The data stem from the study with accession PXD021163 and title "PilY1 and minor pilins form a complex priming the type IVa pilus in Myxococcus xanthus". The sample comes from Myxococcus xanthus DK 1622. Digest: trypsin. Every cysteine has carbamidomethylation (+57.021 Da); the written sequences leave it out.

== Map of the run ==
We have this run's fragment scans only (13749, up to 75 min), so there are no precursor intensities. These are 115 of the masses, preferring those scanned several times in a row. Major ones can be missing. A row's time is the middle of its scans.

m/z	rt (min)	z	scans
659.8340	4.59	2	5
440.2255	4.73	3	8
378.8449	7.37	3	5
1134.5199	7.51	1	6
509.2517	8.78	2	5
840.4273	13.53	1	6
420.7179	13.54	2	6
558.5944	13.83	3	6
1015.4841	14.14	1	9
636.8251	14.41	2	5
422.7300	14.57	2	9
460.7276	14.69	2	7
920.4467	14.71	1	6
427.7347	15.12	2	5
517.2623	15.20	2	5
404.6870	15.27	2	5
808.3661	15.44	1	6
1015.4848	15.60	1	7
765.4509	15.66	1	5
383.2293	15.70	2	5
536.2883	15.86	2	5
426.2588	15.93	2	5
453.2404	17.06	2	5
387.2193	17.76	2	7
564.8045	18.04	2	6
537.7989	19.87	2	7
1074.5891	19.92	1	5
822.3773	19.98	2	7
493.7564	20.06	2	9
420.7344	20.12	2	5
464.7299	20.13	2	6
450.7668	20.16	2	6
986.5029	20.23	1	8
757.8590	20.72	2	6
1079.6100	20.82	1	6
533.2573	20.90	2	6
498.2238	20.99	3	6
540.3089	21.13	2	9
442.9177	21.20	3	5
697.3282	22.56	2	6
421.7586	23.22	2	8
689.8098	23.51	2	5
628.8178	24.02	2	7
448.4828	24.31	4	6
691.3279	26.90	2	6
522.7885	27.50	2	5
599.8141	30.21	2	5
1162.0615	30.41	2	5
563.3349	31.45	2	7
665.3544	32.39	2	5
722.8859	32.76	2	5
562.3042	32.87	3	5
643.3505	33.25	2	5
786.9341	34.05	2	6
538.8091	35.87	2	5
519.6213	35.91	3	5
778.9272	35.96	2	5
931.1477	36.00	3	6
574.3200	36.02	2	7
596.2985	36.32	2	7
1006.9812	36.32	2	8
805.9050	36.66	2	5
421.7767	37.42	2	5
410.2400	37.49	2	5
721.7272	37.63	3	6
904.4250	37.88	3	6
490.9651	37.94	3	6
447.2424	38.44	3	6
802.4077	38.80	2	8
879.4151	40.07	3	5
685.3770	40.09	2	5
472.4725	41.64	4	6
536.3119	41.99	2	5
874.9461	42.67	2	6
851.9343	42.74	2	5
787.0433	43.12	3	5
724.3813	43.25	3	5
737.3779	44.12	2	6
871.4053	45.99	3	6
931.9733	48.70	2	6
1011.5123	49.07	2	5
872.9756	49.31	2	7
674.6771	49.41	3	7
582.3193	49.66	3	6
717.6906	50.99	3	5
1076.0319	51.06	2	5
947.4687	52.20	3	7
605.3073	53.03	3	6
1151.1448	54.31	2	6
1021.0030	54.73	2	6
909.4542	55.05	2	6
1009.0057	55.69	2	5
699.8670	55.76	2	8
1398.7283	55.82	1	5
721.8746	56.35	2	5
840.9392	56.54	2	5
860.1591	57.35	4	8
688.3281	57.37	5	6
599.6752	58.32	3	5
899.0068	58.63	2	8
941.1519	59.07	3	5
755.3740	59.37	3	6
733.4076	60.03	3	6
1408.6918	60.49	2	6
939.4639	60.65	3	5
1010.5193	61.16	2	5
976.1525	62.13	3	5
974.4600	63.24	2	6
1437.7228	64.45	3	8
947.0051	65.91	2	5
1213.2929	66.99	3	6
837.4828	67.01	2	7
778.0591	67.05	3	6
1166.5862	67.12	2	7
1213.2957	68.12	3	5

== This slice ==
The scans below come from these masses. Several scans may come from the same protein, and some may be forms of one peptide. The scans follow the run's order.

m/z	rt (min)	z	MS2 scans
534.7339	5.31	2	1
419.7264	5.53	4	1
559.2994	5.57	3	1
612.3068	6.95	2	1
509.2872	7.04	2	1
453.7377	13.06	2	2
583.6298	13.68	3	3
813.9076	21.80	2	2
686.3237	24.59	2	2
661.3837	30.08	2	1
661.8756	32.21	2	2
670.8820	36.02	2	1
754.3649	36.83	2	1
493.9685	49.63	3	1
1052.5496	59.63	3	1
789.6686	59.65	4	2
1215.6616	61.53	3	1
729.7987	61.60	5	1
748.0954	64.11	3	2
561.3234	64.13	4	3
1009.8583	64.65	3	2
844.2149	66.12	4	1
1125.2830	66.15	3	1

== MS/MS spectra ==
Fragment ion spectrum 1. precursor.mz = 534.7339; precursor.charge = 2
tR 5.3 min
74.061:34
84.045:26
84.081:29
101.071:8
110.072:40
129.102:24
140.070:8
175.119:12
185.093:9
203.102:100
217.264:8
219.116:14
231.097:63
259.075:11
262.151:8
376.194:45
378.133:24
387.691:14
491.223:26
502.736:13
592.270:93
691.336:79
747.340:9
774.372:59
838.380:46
Assignments: 175.119 y1, 262.151 y2, 376.194 y3, 491.223 y4, 592.270 y5, 691.336 y6, 838.380 y7, 231.097 b2, 378.133 b3, 774.372 y7-64, 74.061 a1, 203.102 a2, 502.736 prec-64(2+), 84.045 E-18 immonium
Putative peptide: TEM[+15.9949]VTDNSR
Estimated confidence: 99%
From: RND transporter, hydrophobe/amphiphile efflux-1 (HAE1) family (MXAN_2967, Q1D847)

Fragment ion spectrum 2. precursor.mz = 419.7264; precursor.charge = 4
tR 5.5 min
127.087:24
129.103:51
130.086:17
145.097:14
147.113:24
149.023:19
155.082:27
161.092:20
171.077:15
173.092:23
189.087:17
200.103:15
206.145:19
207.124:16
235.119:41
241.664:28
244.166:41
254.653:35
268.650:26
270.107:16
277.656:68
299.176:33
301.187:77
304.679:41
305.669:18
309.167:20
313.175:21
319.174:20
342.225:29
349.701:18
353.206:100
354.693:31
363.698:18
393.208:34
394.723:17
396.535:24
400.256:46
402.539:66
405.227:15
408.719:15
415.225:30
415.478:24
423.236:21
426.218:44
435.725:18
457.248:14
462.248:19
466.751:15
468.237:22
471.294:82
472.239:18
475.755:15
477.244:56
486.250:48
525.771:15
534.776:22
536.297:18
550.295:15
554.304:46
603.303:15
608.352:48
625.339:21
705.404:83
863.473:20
Assignments: 147.113 y1, 244.166 y2, 301.187 y3, 400.256 y4, 471.294 y5, 608.352 y6, 304.679 y6(2+), 705.404 y7, 353.206 y7(2+), 863.473 y9, 475.755 y10(2+), 342.225 b3, 554.304 b5, 277.656 b5(2+), 625.339 b6, 313.175 b6(2+), 363.698 b7(2+), 435.725 b9(2+), 486.250 b10(2+), 534.776 b11(2+), 603.303 b12(2+), 402.539 b12(3+), 426.218 b13(3+), 129.103 y1-18, 130.086 y1-17, 394.723 y8-18(2+), 423.236 y9-18(2+), 466.751 y10-18(2+), 536.297 b5-18, 268.650 b5-18(2+), 354.693 b7-18(2+), 477.244 b10-18(2+), 525.771 b11-18(2+), 415.225 prec-18(4+), 127.087 internal GP-28, 145.097 internal AT-28, 155.082 internal GP, 161.092 internal TS-28, 171.077 internal TS-18, 173.092 internal AT, 189.087 internal TS, 207.124 internal PH-28, 235.119 internal PH, 270.107 internal GPD, 405.227 internal PHAV, 462.248 internal PHAVG, 415.478 prec-18(4+) M+1
Putative peptide: RKGPDATSGTPHAVGPK
Estimated confidence: 99%
From: RND transporter, hydrophobe/amphiphile efflux-1 (HAE1) family (MXAN_2967, Q1D847)

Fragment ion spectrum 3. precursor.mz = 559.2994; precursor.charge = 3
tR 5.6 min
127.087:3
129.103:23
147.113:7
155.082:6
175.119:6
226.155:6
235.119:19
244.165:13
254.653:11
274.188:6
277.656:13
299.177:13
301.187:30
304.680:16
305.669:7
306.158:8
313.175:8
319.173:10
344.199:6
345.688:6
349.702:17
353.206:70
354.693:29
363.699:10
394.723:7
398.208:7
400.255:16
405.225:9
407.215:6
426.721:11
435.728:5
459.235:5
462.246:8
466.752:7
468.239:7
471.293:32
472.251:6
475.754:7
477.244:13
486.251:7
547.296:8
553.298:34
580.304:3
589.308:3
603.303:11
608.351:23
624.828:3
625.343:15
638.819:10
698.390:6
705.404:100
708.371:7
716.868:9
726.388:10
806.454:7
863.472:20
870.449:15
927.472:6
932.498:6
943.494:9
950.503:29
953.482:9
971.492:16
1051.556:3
Same neutral mass as scan 2, in a different charge state and at about the same time. Recurring here: scan 2's y4, y5, y6, y6(2+), y7, y7(2+), y9 and y10(2+).
Assignments: 147.113 y1, 244.165 y2, 301.187 y3, 400.255 y4, 471.293 y5, 608.351 y6, 304.680 y6(2+), 705.404 y7, 353.206 y7(2+), 806.454 y8, 863.472 y9, 950.503 y10, 475.754 y10(2+), 1051.556 y11, 277.656 b5(2+), 625.343 b6, 313.175 b6(2+), 726.388 b7, 363.699 b7(2+), 407.215 b8(2+), 870.449 b9, 435.728 b9(2+), 971.492 b10, 486.251 b10(2+), 603.303 b12(2+), 638.819 b13(2+), 716.868 b15(2+), 129.103 y1-18, 226.155 y2-18, 394.723 y8-18(2+), 932.498 y10-18, 466.752 y10-18(2+), 708.371 b7-18, 354.693 b7-18(2+), 398.208 b8-18(2+), 426.721 b9-18(2+), 953.482 b10-18, 477.244 b10-18(2+), 698.390 a7, 943.494 a10, 553.298 prec-18(3+), 127.087 internal GP-28, 155.082 internal GP, 235.119 internal PH, 306.158 internal PHA, 405.225 internal PHAV, 462.246 internal PHAVG
Putative peptide: RKGPDATSGTPHAVGPK
Estimated confidence: 99%
From: RND transporter, hydrophobe/amphiphile efflux-1 (HAE1) family (MXAN_2967, Q1D847)

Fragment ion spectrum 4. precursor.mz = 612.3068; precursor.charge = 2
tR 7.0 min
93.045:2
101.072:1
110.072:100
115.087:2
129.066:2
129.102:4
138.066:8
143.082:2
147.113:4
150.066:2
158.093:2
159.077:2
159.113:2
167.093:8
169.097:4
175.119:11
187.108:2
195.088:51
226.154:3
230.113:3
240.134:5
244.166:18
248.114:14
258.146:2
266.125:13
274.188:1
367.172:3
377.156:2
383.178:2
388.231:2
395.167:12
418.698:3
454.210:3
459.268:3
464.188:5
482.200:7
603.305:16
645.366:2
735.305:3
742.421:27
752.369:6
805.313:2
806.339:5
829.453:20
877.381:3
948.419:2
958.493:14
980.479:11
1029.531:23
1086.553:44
Assignments: 175.119 y1, 388.231 y4, 459.268 y5, 645.366 y7, 742.421 y8, 829.453 y9, 958.493 y10, 1029.531 y11, 1086.553 y12, 195.088 b2, 266.125 b3, 395.167 b4, 482.200 b5, 383.178 b8(2+), 418.698 b9(2+), 158.093 y1-17, 248.114 b3-18, 377.156 b4-18, 464.188 b5-18, 167.093 a2, 367.172 a4, 603.305 prec-18(2+), 101.072 internal GA-28, 115.087 internal AA-28, 129.066 internal GA, 143.082 internal AA, 159.113 internal SV-28, 169.097 internal SV-18, 187.108 internal SV, 240.134 internal SVA-18, 258.146 internal SVA, 110.072 H immonium
Putative peptide: HGAESPSVAAAAR
Estimated confidence: 90%
From: RND transporter, hydrophobe/amphiphile efflux-1 (HAE1) family (MXAN_2967, Q1D847)

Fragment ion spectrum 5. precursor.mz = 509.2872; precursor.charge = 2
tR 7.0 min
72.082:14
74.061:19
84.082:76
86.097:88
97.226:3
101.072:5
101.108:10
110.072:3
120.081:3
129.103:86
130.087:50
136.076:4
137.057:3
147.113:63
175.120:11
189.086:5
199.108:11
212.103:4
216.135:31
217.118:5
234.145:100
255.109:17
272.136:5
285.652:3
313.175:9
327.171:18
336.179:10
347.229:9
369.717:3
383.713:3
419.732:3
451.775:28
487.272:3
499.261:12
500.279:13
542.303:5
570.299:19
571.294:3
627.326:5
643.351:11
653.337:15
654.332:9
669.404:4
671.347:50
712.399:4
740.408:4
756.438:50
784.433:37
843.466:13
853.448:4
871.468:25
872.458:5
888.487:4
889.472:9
Assignments: 147.113 y1, 234.145 y2, 347.229 y3, 451.775 y8(2+), 272.136 b2, 499.261 b4, 570.299 b5, 285.652 b5(2+), 671.347 b6, 336.179 b6(2+), 784.433 b7, 871.468 b8, 129.103 y1-18, 130.087 y1-17, 216.135 y2-18, 217.118 y2-17, 255.109 b2-17, 653.337 b6-18, 327.171 b6-18(2+), 383.713 b7-18(2+), 853.448 b8-18, 542.303 a5, 643.351 a6, 756.438 a7, 843.466 a8, 500.279 prec-18(2+), 72.082 V immonium, 74.061 T immonium, 84.082 K-17 immonium, 86.097 L/I immonium, 101.072 Q immonium, 101.108 K immonium
Putative peptide: DRVQATLSK
Estimated confidence: 99%
From: RND transporter, hydrophobe/amphiphile efflux-1 (HAE1) family (MXAN_2967, Q1D847)

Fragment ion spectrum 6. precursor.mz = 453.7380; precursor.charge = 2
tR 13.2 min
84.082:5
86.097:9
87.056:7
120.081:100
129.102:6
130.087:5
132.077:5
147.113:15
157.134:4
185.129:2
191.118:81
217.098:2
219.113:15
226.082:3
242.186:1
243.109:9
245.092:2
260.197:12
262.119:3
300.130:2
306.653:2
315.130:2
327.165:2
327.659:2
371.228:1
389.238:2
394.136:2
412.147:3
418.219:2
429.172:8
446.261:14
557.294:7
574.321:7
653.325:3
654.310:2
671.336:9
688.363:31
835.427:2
Assignments: 147.113 y1, 260.197 y2, 389.238 y3, 446.261 y4, 574.321 y5, 688.363 y6, 835.427 y7, 418.219 y7(2+), 219.113 b2, 129.102 y1-18, 130.087 y1-17, 242.186 y2-18, 371.228 y3-18, 557.294 y5-17, 671.336 y6-17, 191.118 a2, 243.109 internal NQ, 262.119 internal FN, 300.130 internal NQG, 315.130 internal QGE, 429.172 internal NQGE, 84.082 K-17 immonium, 86.097 L/I immonium, 87.056 N immonium, 120.081 F immonium
Putative peptide: AFNQGELK
Estimated confidence: 99%
From: RND transporter, hydrophobe/amphiphile efflux-1 (HAE1) family (MXAN_2967, Q1D847)

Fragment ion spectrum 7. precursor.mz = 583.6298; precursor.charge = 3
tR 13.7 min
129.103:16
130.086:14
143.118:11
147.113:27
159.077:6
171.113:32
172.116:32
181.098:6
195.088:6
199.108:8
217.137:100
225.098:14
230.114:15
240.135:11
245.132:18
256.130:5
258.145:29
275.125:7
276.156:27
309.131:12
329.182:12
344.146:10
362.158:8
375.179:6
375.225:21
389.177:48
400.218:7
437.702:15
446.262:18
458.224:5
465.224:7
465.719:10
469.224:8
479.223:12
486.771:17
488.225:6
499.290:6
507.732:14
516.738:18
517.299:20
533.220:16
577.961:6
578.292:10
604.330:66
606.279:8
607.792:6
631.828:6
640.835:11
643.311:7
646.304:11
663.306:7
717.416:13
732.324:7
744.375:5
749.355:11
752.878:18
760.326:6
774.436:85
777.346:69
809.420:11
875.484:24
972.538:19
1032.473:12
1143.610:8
Assignments: 147.113 y1, 276.156 y2, 375.225 y3, 446.262 y4, 517.299 y5, 604.330 y6, 717.416 y7, 774.436 y8, 875.484 y9, 972.538 y10, 486.771 y10(2+), 1143.610 y12, 640.835 y13(2+), 752.878 y15(2+), 809.420 y16(2+), 245.132 b2, 469.224 b4, 606.279 b5, 663.306 b6, 777.346 b7, 389.177 b7(2+), 437.702 b8(2+), 488.225 b9(2+), 1032.473 b10, 516.738 b10(2+), 129.103 y1-18, 130.086 y1-17, 258.145 y2-18, 499.290 y5-18, 631.828 y13-18(2+), 760.326 b7-17, 479.223 b9-18(2+), 507.732 b10-18(2+), 607.792 b12-18(2+), 643.311 b13-18(2+), 217.137 a2, 749.355 a7, 577.961 prec-17(3+), 143.118 internal GI-28, 159.077 internal TG, 171.113 internal GI, 181.098 internal PT-18, 195.088 internal HG, 199.108 internal PT, 225.098 internal SH, 230.114 internal SAA, 256.130 internal PTG, 275.125 internal HH, 309.131 internal HGN, 329.182 internal GISA, 344.146 internal SHH-18, 362.158 internal SHH, 578.292 prec-17(3+) M+1
Putative peptide: MLSHHGNPTGISAAVEK
Estimated confidence: 99%
From: RND transporter, hydrophobe/amphiphile efflux-1 (HAE1) family (MXAN_2967, Q1D847)

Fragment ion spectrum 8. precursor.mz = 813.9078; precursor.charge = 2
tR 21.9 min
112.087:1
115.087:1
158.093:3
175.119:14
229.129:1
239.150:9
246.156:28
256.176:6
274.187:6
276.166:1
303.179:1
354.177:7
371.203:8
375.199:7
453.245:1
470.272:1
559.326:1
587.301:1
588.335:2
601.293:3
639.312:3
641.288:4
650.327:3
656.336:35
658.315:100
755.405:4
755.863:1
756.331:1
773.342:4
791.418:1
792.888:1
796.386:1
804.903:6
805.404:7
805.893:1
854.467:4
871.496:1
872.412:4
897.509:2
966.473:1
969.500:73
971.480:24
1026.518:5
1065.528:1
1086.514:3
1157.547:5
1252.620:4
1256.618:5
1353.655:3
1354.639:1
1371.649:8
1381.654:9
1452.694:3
Assignments: 175.119 y1, 246.156 y2, 375.199 y3, 601.293 y5, 658.315 y6, 773.342 y7, 872.412 y8, 971.480 y9, 1086.514 y10, 1157.547 y11, 1256.618 y12, 1371.649 y13, 256.176 b2, 371.203 b3, 470.272 b4, 656.336 b6, 755.405 b7, 854.467 b8, 969.500 b9, 1026.518 b10, 1252.620 b12, 1381.654 b13, 1452.694 b14, 158.093 y1-17, 229.129 y2-17, 641.288 y6-17, 755.863 y14-17(2+), 239.150 b2-17, 354.177 b3-17, 453.245 b4-17, 639.312 b6-17, 804.903 prec-18(2+), 112.087 R-17 immonium, 805.404 prec-18(2+) M+1
Putative peptide: VRDVADVVDGPEEAR
Estimated confidence: 99%
From: RND transporter, hydrophobe/amphiphile efflux-1 (HAE1) family (MXAN_2967, Q1D847)

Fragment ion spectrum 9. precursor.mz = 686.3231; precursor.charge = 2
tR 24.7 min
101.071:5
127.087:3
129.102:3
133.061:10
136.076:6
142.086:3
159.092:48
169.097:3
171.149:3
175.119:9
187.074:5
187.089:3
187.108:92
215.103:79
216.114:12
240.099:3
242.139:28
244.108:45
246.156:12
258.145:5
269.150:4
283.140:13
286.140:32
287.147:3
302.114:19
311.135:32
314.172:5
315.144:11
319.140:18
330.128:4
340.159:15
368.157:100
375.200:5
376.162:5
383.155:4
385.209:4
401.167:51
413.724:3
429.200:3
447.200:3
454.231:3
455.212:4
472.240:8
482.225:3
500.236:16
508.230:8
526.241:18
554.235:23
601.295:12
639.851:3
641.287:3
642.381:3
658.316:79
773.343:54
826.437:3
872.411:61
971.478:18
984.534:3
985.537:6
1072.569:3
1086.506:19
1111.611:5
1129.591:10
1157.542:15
Compared with scan 8, the neutral mass is about 255.17 Da lighter. The peaks in common include that scan's y3, y5, y6, y7, y8, y9, y10 and y11. Shifted by that mass: scan 8's b4 to 215.103 (b2 here), b6 to 401.167 (b4 here), b7 to 500.236 (b5 here).
Assignments: 175.119 y1, 246.156 y2, 375.200 y3, 601.295 y5, 658.316 y6, 773.343 y7, 872.411 y8, 971.478 y9, 1086.506 y10, 1157.542 y11, 215.103 b2, 286.140 b3, 401.167 b4, 500.236 b5, 641.287 y6-17, 383.155 b4-18, 482.225 b5-18, 187.108 a2, 258.145 a3, 472.240 a5, 314.172 internal DVV, 330.128 internal EEA, 385.209 internal VADV, 429.200 internal DVVD
Putative peptide: DVADVVDGPEEAR
Estimated confidence: 99%
From: RND transporter, hydrophobe/amphiphile efflux-1 (HAE1) family (MXAN_2967, Q1D847)

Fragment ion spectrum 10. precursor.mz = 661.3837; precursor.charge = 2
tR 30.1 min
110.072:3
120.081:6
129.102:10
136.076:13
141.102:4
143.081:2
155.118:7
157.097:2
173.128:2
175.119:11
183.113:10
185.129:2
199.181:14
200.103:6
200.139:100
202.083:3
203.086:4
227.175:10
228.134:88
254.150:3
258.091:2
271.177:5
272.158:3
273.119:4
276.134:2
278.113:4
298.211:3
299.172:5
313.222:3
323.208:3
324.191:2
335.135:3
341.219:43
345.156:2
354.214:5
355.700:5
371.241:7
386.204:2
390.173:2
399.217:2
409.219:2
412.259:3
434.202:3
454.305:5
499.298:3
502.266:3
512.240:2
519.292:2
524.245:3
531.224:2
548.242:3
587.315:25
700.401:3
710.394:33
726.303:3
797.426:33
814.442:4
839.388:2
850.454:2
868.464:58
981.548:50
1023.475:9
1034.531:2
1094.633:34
Assignments: 175.119 y1, 371.241 y3, 499.298 y5, 710.394 y7, 355.700 y7(2+), 797.426 y8, 399.217 y8(2+), 868.464 y9, 981.548 y10, 1094.633 y11, 228.134 b2, 341.219 b3, 454.305 b4, 354.214 y3-17, 850.454 y9-18, 323.208 b3-18, 324.191 b3-17, 200.139 a2, 313.222 a3, 185.129 internal IA, 199.181 internal II-28, 227.175 internal II, 298.211 internal IIA
Putative peptide: NIIIASPNGAPVR
Estimated confidence: 99%
From: RND transporter, hydrophobe/amphiphile efflux-1 (HAE1) family (MXAN_2967, Q1D847)

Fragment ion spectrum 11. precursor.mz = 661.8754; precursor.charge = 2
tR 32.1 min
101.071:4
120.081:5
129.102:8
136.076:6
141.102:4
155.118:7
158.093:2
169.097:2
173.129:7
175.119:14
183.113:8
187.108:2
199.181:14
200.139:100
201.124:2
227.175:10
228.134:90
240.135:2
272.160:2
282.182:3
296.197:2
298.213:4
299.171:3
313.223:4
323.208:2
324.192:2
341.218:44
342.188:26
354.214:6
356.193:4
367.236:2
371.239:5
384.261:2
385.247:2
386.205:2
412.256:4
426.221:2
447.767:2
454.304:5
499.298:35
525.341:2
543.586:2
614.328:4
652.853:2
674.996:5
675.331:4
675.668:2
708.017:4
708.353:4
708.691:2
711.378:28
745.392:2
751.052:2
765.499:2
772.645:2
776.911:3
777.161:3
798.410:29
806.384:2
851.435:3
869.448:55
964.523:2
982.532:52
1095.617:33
Compared with scan 10, the neutral mass is about 0.98 Da heavier. The peaks in common include scan 10's b2, b3, b4, y1, y3 and y5. Moved by the same mass, divided by the ion's charge: scan 10's y7 to 711.378, y7(2+) to 356.193, y8 to 798.410, y9 to 869.448, y10 to 982.532.
Assignments: 175.119 y1, 371.239 y3, 499.298 y5, 614.328 y6, 711.378 y7, 356.193 y7(2+), 798.410 y8, 869.448 y9, 982.532 y10, 1095.617 y11, 228.134 b2, 341.218 b3, 454.304 b4, 525.341 b5, 158.093 y1-17, 354.214 y3-17, 851.435 y9-18, 426.221 y9-18(2+), 964.523 y10-18, 323.208 b3-18, 324.192 b3-17, 200.139 a2, 313.223 a3, 141.102 internal AP-28, 169.097 internal AP, 199.181 internal II-28, 227.175 internal II, 272.160 internal IAS, 298.213 internal IIA, 385.247 internal IIAS
Putative peptide: NIIIASPN[+0.9840]GAPVR
Estimated confidence: 99%
From: RND transporter, hydrophobe/amphiphile efflux-1 (HAE1) family (MXAN_2967, Q1D847)

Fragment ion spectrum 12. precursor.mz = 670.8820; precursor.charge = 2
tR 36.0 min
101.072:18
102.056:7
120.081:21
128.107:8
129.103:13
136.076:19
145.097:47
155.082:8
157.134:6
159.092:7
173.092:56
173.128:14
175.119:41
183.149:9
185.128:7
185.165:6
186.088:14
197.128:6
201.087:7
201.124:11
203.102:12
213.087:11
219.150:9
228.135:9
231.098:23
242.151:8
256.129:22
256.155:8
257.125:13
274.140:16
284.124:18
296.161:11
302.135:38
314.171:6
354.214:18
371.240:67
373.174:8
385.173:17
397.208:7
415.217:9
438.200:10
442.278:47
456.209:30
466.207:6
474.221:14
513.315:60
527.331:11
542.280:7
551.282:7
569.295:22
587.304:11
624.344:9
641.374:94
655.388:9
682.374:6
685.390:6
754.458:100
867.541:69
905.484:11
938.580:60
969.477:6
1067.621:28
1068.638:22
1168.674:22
Assignments: 175.119 y1, 371.240 y3, 442.278 y4, 513.315 y5, 641.374 y6, 754.458 y7, 867.541 y8, 938.580 y9, 1067.621 y10, 1168.674 y11, 173.092 b2, 274.140 b3, 474.221 b5, 587.304 b6, 354.214 y3-17, 624.344 y6-17, 155.082 b2-18, 256.129 b3-18, 385.173 b4-18, 456.209 b5-18, 569.295 b6-18, 682.374 b7-18, 145.097 a2, 157.134 internal AL-28, 185.128 internal AL, 197.128 internal PV, 201.087 internal EA, 203.102 internal TE-28, 213.087 internal TE-18, 231.098 internal TE, 242.151 internal LQ, 284.124 internal ATE-18, 296.161 internal EAL-18, 302.135 internal ATE, 314.171 internal EAL, 373.174 internal ATEA, 415.217 internal TEAL, 101.072 Q immonium, 102.056 E immonium
Putative peptide: TATEALLQAAPVR
Estimated confidence: 99%
From: RND transporter, hydrophobe/amphiphile efflux-1 (HAE1) family (MXAN_2967, Q1D847)

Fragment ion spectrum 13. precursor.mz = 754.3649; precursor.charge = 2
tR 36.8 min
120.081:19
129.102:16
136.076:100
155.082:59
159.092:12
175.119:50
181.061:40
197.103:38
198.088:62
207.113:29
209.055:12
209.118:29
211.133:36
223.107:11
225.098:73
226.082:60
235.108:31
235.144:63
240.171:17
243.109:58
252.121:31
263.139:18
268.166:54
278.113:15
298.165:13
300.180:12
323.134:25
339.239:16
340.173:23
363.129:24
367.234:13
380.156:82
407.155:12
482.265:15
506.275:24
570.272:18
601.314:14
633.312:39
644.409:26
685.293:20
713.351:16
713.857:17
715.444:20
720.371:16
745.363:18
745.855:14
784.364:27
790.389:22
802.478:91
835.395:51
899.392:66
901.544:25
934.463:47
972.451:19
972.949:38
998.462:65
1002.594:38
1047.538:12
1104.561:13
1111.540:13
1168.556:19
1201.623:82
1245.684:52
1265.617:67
Assignments: 175.119 y1, 570.272 y4, 685.293 y5, 784.364 y6, 899.392 y7, 998.462 y8, 1111.540 y9, 1168.556 y10, 1265.617 y11, 633.312 y11(2+), 243.109 b2, 720.371 y6-64, 835.395 y7-64, 934.463 y8-64, 1047.538 y9-64, 1104.561 y10-64, 1201.623 y11-64, 601.314 y11-64(2+), 225.098 b2-18, 226.082 b2-17, 323.134 b3-17, 380.156 b4-17, 745.363 prec-18(2+), 745.855 prec-17(2+), 268.166 internal PGL, 367.234 internal PGLV, 120.081 F immonium
Putative peptide: QNPGLVDVDM[+15.9949]TFR
Estimated confidence: 99%
From: RND transporter, hydrophobe/amphiphile efflux-1 (HAE1) family (MXAN_2967, Q1D847)

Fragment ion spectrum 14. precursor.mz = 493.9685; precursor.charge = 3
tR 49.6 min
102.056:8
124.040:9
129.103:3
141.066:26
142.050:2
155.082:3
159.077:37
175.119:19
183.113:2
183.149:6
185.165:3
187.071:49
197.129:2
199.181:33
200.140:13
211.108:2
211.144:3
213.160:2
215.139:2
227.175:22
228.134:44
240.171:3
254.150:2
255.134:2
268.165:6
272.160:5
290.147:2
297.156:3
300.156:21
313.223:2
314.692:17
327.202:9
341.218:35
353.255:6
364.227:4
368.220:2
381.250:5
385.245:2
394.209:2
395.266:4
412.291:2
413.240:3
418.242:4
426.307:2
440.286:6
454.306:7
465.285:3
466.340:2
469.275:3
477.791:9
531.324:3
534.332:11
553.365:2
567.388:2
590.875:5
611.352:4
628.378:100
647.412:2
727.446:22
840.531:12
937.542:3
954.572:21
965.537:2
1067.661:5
Assignments: 175.119 y1, 290.147 y2, 418.242 y3, 531.324 y4, 628.378 y5, 314.692 y5(2+), 727.446 y6, 364.227 y6(2+), 840.531 y7, 954.572 y8, 477.791 y8(2+), 1067.661 y9, 534.332 y9(2+), 590.875 y10(2+), 647.412 y11(2+), 187.071 b2, 300.156 b3, 413.240 b4, 611.352 y5-17, 937.542 y8-17, 469.275 y8-17(2+), 159.077 a2, 272.160 a3, 385.245 a4, 183.149 internal PL-28, 185.165 internal LV-28, 197.129 internal VP, 199.181 internal LL-28, 200.140 internal IN-28, 211.144 internal PL, 213.160 internal LV, 227.175 internal LL, 228.134 internal IN, 327.202 internal NLV, 341.218 internal LIN, 440.286 internal INLV, 454.306 internal LLIN, 102.056 E immonium
Putative peptide: GELLINLVPLKDR
Estimated confidence: 99%
From: RND transporter, hydrophobe/amphiphile efflux-1 (HAE1) family (MXAN_2967, Q1D847)

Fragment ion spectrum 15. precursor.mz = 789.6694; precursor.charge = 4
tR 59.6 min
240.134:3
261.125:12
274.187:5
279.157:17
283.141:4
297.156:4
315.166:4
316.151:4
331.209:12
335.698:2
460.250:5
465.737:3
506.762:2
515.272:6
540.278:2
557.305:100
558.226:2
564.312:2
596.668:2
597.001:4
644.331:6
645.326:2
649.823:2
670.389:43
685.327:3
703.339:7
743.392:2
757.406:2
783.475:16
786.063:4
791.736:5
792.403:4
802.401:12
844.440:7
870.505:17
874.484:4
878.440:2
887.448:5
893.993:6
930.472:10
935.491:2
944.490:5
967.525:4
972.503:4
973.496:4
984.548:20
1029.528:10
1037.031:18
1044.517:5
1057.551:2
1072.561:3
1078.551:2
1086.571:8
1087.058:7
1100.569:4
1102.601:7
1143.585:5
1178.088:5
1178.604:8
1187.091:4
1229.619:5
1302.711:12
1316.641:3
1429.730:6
Assignments: 274.187 y2, 331.209 y3, 460.250 y4, 557.305 y5, 279.157 y5(2+), 670.389 y6, 335.698 y6(2+), 783.475 y7, 870.505 y8, 984.548 y9, 703.339 b7, 802.401 b8, 930.472 b9, 465.737 b9(2+), 1029.528 b10, 515.272 b10(2+), 1100.569 b11, 1229.619 b12, 1316.641 b13, 1429.730 b14, 887.448 b17(2+), 972.503 b19(2+), 1037.031 b20(2+), 1086.571 b21(2+), 1143.585 b22(2+), 1187.091 b23(2+), 791.736 b23(3+), 540.278 y5-17, 967.525 y9-17, 240.134 b2-17, 685.327 b7-18, 506.762 b10-17(2+), 649.823 b13-18(2+), 878.440 b17-18(2+), 935.491 b18-17(2+), 1178.088 b23-18(2+), 1178.604 b23-17(2+), 297.156 internal NTV-18, 315.166 internal NTV
Putative peptide: KQSGSNTVQVAESIKESLGEVNSLLPEGVR
Estimated confidence: 99%
From: RND transporter, hydrophobe/amphiphile efflux-1 (HAE1) family (MXAN_2967, Q1D847)

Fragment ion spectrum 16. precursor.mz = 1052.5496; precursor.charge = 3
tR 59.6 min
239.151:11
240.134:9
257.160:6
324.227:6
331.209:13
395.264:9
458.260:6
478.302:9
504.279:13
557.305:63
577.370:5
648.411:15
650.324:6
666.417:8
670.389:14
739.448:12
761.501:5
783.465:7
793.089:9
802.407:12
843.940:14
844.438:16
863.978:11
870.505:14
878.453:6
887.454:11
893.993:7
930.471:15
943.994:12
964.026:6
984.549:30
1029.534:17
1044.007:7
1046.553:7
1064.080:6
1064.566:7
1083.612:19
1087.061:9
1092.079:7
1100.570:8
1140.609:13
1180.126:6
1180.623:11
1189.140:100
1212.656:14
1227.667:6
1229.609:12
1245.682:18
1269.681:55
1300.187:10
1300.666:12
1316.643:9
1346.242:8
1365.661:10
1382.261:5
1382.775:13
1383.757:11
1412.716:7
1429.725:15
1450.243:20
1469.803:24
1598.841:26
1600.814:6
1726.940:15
The same neutral mass as scan 15, at another charge and at about the same time. Recurring here: scan 15's b14, b17(2+), y3, y5, y6, y7, y8 and y9.
Assignments: 331.209 y3, 557.305 y5, 670.389 y6, 783.465 y7, 870.505 y8, 984.549 y9, 1083.612 y10, 1212.656 y11, 1269.681 y12, 1382.775 y13, 1469.803 y14, 1598.841 y15, 1726.940 y16, 863.978 y16(2+), 964.026 y18(2+), 1064.080 y20(2+), 1450.243 y28(2+), 257.160 b2, 802.407 b8, 930.471 b9, 1029.534 b10, 1100.570 b11, 1229.609 b12, 1316.643 b13, 1429.725 b14, 843.940 b16(2+), 887.454 b17(2+), 943.994 b18(2+), 1300.187 b25(2+), 239.151 b2-18, 240.134 b2-17, 650.324 b13-17(2+), 1412.716 b14-17, 878.453 b17-18(2+), 1046.553 prec-18(3+), 324.227 internal LLP, 458.260 internal ESIK, 844.438 b16(2+) M+1
Putative peptide: KQSGSNTVQVAESIKESLGEVNSLLPEGVR
Estimated confidence: 90%
From: RND transporter, hydrophobe/amphiphile efflux-1 (HAE1) family (MXAN_2967, Q1D847)

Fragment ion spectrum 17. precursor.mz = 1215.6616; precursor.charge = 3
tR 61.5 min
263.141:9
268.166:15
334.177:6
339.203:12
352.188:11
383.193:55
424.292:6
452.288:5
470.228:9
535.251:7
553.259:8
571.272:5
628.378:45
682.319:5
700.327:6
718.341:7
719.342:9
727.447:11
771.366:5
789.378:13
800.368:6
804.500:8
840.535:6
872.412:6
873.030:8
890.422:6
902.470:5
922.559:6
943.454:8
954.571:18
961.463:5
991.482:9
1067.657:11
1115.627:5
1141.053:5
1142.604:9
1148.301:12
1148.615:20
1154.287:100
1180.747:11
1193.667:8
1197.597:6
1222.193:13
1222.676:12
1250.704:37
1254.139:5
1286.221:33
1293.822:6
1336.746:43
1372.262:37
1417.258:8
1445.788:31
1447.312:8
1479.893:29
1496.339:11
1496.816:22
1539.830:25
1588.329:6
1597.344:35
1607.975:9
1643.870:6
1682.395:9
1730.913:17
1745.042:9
Compared with scan 14, this peptide measures about 2165.08 Da heavier. Shared peaks include that scan's y5, y6, y7, y8 and y9.
Assignments: 628.378 y5, 727.447 y6, 840.535 y7, 954.571 y8, 1067.657 y9, 1180.747 y10, 1293.822 y11, 1479.893 y13, 1607.975 y14, 804.500 y14(2+), 1745.042 y15, 873.030 y15(2+), 922.559 y16(2+), 1115.627 y19(2+), 1193.667 y21(2+), 1222.193 y22(2+), 1250.704 y23(2+), 1286.221 y24(2+), 1336.746 y25(2+), 1372.262 y26(2+), 1445.788 y27(2+), 1496.339 y28(2+), 1539.830 y29(2+), 1597.344 y30(2+), 1682.395 y32(2+), 1730.913 y33(2+), 1154.287 y33(3+), 339.203 b4, 452.288 b5, 902.470 b9, 1588.329 y30-18(2+), 424.292 a5, 268.166 internal LPG, 383.193 internal PGID, 470.228 internal PGIDS, 571.272 internal PGIDST
Putative peptide: ALPGIDSTFATAGGGVQEEVHKGELLINLVPLKDR
Estimated confidence: 99%
From: RND transporter, hydrophobe/amphiphile efflux-1 (HAE1) family (MXAN_2967, Q1D847)

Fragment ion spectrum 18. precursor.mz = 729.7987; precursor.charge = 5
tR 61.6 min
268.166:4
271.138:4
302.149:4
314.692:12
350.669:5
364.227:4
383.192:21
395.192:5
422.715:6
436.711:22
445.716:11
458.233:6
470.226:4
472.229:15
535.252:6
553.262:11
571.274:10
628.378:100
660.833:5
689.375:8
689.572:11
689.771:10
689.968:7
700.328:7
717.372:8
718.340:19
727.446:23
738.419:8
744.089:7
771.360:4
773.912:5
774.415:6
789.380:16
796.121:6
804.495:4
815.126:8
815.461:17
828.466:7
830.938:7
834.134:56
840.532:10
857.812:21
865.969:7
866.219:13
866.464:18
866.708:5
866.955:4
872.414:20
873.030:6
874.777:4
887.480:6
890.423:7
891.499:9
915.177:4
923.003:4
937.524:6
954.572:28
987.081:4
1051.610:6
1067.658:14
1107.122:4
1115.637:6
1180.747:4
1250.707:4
The same neutral mass as scan 17, in a different charge state and at about the same time. Shared peaks include scan 17's y7, y8, y9, y10, y14(2+), y15(2+), y19(2+) and y23(2+).
Assignments: 628.378 y5, 314.692 y5(2+), 727.446 y6, 364.227 y6(2+), 840.532 y7, 954.572 y8, 1067.658 y9, 1180.747 y10, 804.495 y14(2+), 873.030 y15(2+), 987.081 y17(2+), 1051.610 y18(2+), 1115.637 y19(2+), 744.089 y19(3+), 796.121 y21(3+), 815.126 y22(3+), 1250.707 y23(2+), 834.134 y23(3+), 857.812 y24(3+), 891.499 y25(3+), 915.177 y26(3+), 1107.122 y19-17(2+), 268.166 internal LPG, 271.138 internal GGGV, 383.192 internal PGID, 470.226 internal PGIDS, 571.274 internal PGIDST, 815.461 y22(3+) M+1
Putative peptide: ALPGIDSTFATAGGGVQEEVHKGELLINLVPLKDR
Estimated confidence: 99%
From: RND transporter, hydrophobe/amphiphile efflux-1 (HAE1) family (MXAN_2967, Q1D847)

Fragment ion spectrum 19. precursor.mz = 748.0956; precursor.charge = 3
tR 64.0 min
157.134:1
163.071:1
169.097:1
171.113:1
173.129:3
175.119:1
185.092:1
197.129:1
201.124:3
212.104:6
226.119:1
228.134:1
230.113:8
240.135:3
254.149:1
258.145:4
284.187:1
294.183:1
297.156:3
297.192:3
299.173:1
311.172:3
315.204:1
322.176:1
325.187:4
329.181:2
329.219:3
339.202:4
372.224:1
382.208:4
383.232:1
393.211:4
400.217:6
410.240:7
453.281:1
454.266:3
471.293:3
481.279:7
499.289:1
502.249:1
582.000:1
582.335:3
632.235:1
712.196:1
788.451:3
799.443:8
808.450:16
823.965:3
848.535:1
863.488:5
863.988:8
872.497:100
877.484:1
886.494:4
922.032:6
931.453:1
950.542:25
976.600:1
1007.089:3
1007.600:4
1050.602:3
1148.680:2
Assignments: 788.451 y15(2+), 823.965 y16(2+), 872.497 y17(2+), 922.032 y18(2+), 950.542 y19(2+), 1007.089 y20(2+), 1050.602 y21(2+), 230.113 b3, 400.217 b5, 499.289 b6, 863.488 y17-18(2+), 863.988 y17-17(2+), 212.104 b3-18, 325.187 b4-18, 382.208 b5-18, 481.279 b6-18, 372.224 a5, 471.293 a6, 169.097 internal PA, 171.113 internal LG, 173.129 internal SL-28, 197.129 internal VP, 201.124 internal SL, 240.135 internal PAA, 254.149 internal GVP, 258.145 internal SLG, 329.181 internal ASLG, 339.202 internal VPAA
Putative peptide: AASLGVPAASLGATLRAFLGRDK
Estimated confidence: 90%
From: RND transporter, hydrophobe/amphiphile efflux-1 (HAE1) family (MXAN_2967, Q1D847)

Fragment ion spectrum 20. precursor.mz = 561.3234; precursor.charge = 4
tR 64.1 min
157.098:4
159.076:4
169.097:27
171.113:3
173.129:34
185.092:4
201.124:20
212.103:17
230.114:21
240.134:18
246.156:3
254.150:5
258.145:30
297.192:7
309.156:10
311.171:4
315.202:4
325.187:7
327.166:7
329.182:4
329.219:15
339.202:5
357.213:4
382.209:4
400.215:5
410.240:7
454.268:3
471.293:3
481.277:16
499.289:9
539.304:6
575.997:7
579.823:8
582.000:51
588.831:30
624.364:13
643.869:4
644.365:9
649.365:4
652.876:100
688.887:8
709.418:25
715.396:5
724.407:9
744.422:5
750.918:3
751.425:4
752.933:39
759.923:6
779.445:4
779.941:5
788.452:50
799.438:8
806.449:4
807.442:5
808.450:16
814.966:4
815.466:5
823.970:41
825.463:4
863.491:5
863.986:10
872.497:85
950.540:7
The same neutral mass as scan 19, at another charge and at about the same time. The peaks in common include that scan's b3, b5, b6, y15(2+), y16(2+), y17(2+) and y19(2+).
Assignments: 806.449 y7, 624.364 y11(2+), 652.876 y12(2+), 709.418 y13(2+), 752.933 y14(2+), 788.452 y15(2+), 823.970 y16(2+), 872.497 y17(2+), 582.000 y17(3+), 950.540 y19(2+), 724.407 y22(3+), 230.114 b3, 400.215 b5, 499.289 b6, 643.869 y12-18(2+), 644.365 y12-17(2+), 744.422 y14-17(2+), 779.445 y15-18(2+), 779.941 y15-17(2+), 814.966 y16-18(2+), 863.491 y17-18(2+), 863.986 y17-17(2+), 212.103 b3-18, 325.187 b4-18, 382.209 b5-18, 481.277 b6-18, 649.365 b8-18, 807.442 b10-18, 471.293 a6, 157.098 internal GV, 159.076 internal AS, 169.097 internal PA, 171.113 internal LG, 173.129 internal SL-28, 201.124 internal SL, 240.134 internal PAA, 254.150 internal GVP, 258.145 internal SLG, 327.166 internal PAAS, 329.182 internal ASLG, 339.202 internal VPAA, 357.213 internal SLGV, 815.466 y16-18(2+) M+1
Putative peptide: AASLGVPAASLGATLRAFLGRDK
Estimated confidence: 99%
From: RND transporter, hydrophobe/amphiphile efflux-1 (HAE1) family (MXAN_2967, Q1D847)

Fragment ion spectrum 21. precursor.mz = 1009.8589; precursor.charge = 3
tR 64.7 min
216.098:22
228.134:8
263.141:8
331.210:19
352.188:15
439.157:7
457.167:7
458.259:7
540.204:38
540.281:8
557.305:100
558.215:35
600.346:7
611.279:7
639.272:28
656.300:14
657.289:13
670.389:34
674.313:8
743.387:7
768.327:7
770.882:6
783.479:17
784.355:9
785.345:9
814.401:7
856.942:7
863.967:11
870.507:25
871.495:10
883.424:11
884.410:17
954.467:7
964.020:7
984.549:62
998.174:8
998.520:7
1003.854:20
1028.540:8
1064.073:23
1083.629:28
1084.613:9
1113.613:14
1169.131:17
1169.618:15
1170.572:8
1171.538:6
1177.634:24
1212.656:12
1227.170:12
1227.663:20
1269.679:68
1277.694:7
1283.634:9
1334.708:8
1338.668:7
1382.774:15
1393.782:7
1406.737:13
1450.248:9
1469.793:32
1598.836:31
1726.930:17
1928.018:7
Relative to scan 16, this peptide measures about 128.07 Da lighter. Recurring here: scan 16's y13, y14, y15, y16, y16(2+), y18(2+), y20(2+) and y28(2+).
Assignments: 331.210 y3, 557.305 y5, 670.389 y6, 783.479 y7, 870.507 y8, 984.549 y9, 1083.629 y10, 1212.656 y11, 1269.679 y12, 1382.774 y13, 1469.793 y14, 1598.836 y15, 1726.930 y16, 863.967 y16(2+), 964.020 y18(2+), 1028.540 y19(2+), 1064.073 y20(2+), 1113.613 y21(2+), 1177.634 y22(2+), 1227.170 y23(2+), 1277.694 y24(2+), 1334.708 y25(2+), 1406.737 y27(2+), 1450.248 y28(2+), 216.098 b2, 674.313 b7, 540.281 y5-17, 1169.131 y22-17(2+), 457.167 b5-17, 558.215 b6-17, 656.300 b7-18, 657.289 b7-17, 784.355 b8-18, 785.345 b8-17, 883.424 b9-18, 884.410 b9-17, 954.467 b10-18, 1171.538 b12-17, 1283.634 b13-18, 770.882 b15-18(2+), 814.401 b16-18(2+), 1170.572 b23-18(2+), 1003.854 prec-18(3+), 228.134 internal VQ, 458.259 internal ESIK, 1227.663 y23(2+) M+1
Putative peptide: QSGSNTVQVAESIKESLGEVNSLLPEGVR
Estimated confidence: 99%
From: RND transporter, hydrophobe/amphiphile efflux-1 (HAE1) family (MXAN_2967, Q1D847)

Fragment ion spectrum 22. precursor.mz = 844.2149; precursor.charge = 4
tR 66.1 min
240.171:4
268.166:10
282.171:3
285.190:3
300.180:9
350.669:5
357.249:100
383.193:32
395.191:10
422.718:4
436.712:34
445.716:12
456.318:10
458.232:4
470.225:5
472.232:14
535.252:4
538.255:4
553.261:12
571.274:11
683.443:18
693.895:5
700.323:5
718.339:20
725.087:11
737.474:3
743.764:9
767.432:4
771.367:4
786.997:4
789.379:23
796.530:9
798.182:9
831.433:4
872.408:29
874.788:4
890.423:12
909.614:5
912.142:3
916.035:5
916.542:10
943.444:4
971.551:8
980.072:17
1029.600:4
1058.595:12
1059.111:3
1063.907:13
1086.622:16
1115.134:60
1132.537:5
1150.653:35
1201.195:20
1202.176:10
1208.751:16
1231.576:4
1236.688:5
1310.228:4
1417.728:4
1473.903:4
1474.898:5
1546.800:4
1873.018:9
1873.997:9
Relative to scan 18, this peptide measures about 271.13 Da lighter. Moved by the same mass: that scan's y5 to 357.249 (y3 here), y6 to 456.318 (y4 here), y8 to 683.443 (y6 here), y9 to 796.530 (y7 here), y10 to 909.614 (y8 here).
Assignments: 357.249 y3, 456.318 y4, 683.443 y6, 796.530 y7, 909.614 y8, 1208.751 y11, 1473.903 y13, 786.997 y14(2+), 916.035 y16(2+), 980.072 y17(2+), 1029.600 y18(2+), 1086.622 y20(2+), 1115.134 y21(2+), 743.764 y21(3+), 1150.653 y22(2+), 767.432 y22(3+), 1236.688 y24(2+), 1310.228 y25(2+), 1063.907 y31(3+), 798.182 y31(4+), 971.551 y17-17(2+), 268.166 internal LPG, 383.193 internal PGID, 470.225 internal PGIDS, 571.274 internal PGIDST, 916.542 y16(2+) M+1, 1474.898 y13 M+1
Putative peptide: ALPGIDSTFATAGGGVQEEVHKGELLINLVPLK
Estimated confidence: 99%
From: RND transporter, hydrophobe/amphiphile efflux-1 (HAE1) family (MXAN_2967, Q1D847)

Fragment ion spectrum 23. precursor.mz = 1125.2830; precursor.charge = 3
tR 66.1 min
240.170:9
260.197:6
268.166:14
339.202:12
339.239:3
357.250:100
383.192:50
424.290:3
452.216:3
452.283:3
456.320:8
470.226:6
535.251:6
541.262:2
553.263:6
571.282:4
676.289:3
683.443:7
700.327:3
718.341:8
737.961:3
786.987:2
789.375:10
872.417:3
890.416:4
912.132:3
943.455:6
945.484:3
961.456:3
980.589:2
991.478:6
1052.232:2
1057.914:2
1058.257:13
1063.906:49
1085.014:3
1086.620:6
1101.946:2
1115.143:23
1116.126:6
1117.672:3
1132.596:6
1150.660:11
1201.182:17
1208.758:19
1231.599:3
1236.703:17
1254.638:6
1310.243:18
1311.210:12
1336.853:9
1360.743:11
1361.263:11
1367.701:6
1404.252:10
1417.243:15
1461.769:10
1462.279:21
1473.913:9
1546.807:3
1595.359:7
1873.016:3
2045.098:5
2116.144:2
Same neutral mass as scan 22, at another charge and at about the same time. The peaks in common include scan 22's y13, y14(2+), y20(2+), y21(2+), y22(2+), y24(2+), y25(2+) and y31(3+).
Assignments: 260.197 y2, 357.250 y3, 456.320 y4, 683.443 y6, 1208.758 y11, 1336.853 y12, 1473.913 y13, 786.987 y14(2+), 1086.620 y20(2+), 1115.143 y21(2+), 1150.660 y22(2+), 1201.182 y23(2+), 1236.703 y24(2+), 1310.243 y25(2+), 1360.743 y26(2+), 1404.252 y27(2+), 1461.769 y28(2+), 1546.807 y30(2+), 1595.359 y31(2+), 1063.906 y31(3+), 339.202 b4, 452.283 b5, 339.239 y3-18, 424.290 a5, 268.166 internal LPG, 383.192 internal PGID, 470.226 internal PGIDS, 1462.279 y28(2+) M+1
Putative peptide: ALPGIDSTFATAGGGVQEEVHKGELLINLVPLK
Estimated confidence: 99%
From: RND transporter, hydrophobe/amphiphile efflux-1 (HAE1) family (MXAN_2967, Q1D847)

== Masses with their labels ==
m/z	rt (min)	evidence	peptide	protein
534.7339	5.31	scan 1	TEM[+15.9949]VTDNSR	RND transporter, hydrophobe/amphiphile efflux-1 (HAE1) family (Q1D847)
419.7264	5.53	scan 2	RKGPDATSGTPHAVGPK	RND transporter, hydrophobe/amphiphile efflux-1 (HAE1) family (Q1D847)
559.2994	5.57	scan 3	RKGPDATSGTPHAVGPK	RND transporter, hydrophobe/amphiphile efflux-1 (HAE1) family (Q1D847)
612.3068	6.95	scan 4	HGAESPSVAAAAR	RND transporter, hydrophobe/amphiphile efflux-1 (HAE1) family (Q1D847)
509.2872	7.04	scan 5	DRVQATLSK	RND transporter, hydrophobe/amphiphile efflux-1 (HAE1) family (Q1D847)
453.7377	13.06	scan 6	AFNQGELK	RND transporter, hydrophobe/amphiphile efflux-1 (HAE1) family (Q1D847)
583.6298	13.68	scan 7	MLSHHGNPTGISAAVEK	RND transporter, hydrophobe/amphiphile efflux-1 (HAE1) family (Q1D847)
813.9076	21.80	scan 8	VRDVADVVDGPEEAR	RND transporter, hydrophobe/amphiphile efflux-1 (HAE1) family (Q1D847)
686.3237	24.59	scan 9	DVADVVDGPEEAR	RND transporter, hydrophobe/amphiphile efflux-1 (HAE1) family (Q1D847)
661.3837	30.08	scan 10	NIIIASPNGAPVR	RND transporter, hydrophobe/amphiphile efflux-1 (HAE1) family (Q1D847)
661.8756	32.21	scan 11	NIIIASPN[+0.9840]GAPVR	RND transporter, hydrophobe/amphiphile efflux-1 (HAE1) family (Q1D847)
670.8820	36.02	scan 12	TATEALLQAAPVR	RND transporter, hydrophobe/amphiphile efflux-1 (HAE1) family (Q1D847)
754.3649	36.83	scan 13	QNPGLVDVDM[+15.9949]TFR	RND transporter, hydrophobe/amphiphile efflux-1 (HAE1) family (Q1D847)
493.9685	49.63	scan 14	GELLINLVPLKDR	RND transporter, hydrophobe/amphiphile efflux-1 (HAE1) family (Q1D847)
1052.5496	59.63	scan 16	KQSGSNTVQVAESIKESLGEVNSLLPEGVR	RND transporter, hydrophobe/amphiphile efflux-1 (HAE1) family (Q1D847)
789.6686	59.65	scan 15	KQSGSNTVQVAESIKESLGEVNSLLPEGVR	RND transporter, hydrophobe/amphiphile efflux-1 (HAE1) family (Q1D847)
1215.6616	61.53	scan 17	ALPGIDSTFATAGGGVQEEVHKGELLINLVPLKDR	RND transporter, hydrophobe/amphiphile efflux-1 (HAE1) family (Q1D847)
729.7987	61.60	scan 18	ALPGIDSTFATAGGGVQEEVHKGELLINLVPLKDR	RND transporter, hydrophobe/amphiphile efflux-1 (HAE1) family (Q1D847)
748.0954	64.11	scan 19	AASLGVPAASLGATLRAFLGRDK	RND transporter, hydrophobe/amphiphile efflux-1 (HAE1) family (Q1D847)
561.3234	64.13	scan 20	AASLGVPAASLGATLRAFLGRDK	RND transporter, hydrophobe/amphiphile efflux-1 (HAE1) family (Q1D847)
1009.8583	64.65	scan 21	QSGSNTVQVAESIKESLGEVNSLLPEGVR	RND transporter, hydrophobe/amphiphile efflux-1 (HAE1) family (Q1D847)
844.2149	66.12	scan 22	ALPGIDSTFATAGGGVQEEVHKGELLINLVPLK	RND transporter, hydrophobe/amphiphile efflux-1 (HAE1) family (Q1D847)
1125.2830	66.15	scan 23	ALPGIDSTFATAGGGVQEEVHKGELLINLVPLK	RND transporter, hydrophobe/amphiphile efflux-1 (HAE1) family (Q1D847)

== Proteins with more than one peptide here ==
- Scans 1, 2, 3, 4, 5, 6, 7, 8, 9, 10, 11, 12, 13, 14, 15, 16, 17, 18, 19, 20, 21, 22 and 23: 17 peptides of RND transporter, hydrophobe/amphiphile efflux-1 (HAE1) family (MXAN_2967, Q1D847). These scans cover residues 108-116, 239-266, 283-321, 485-501, 583-625, 683-695, 710-732, 933-945 and 1013-1042 of its 1046 residues.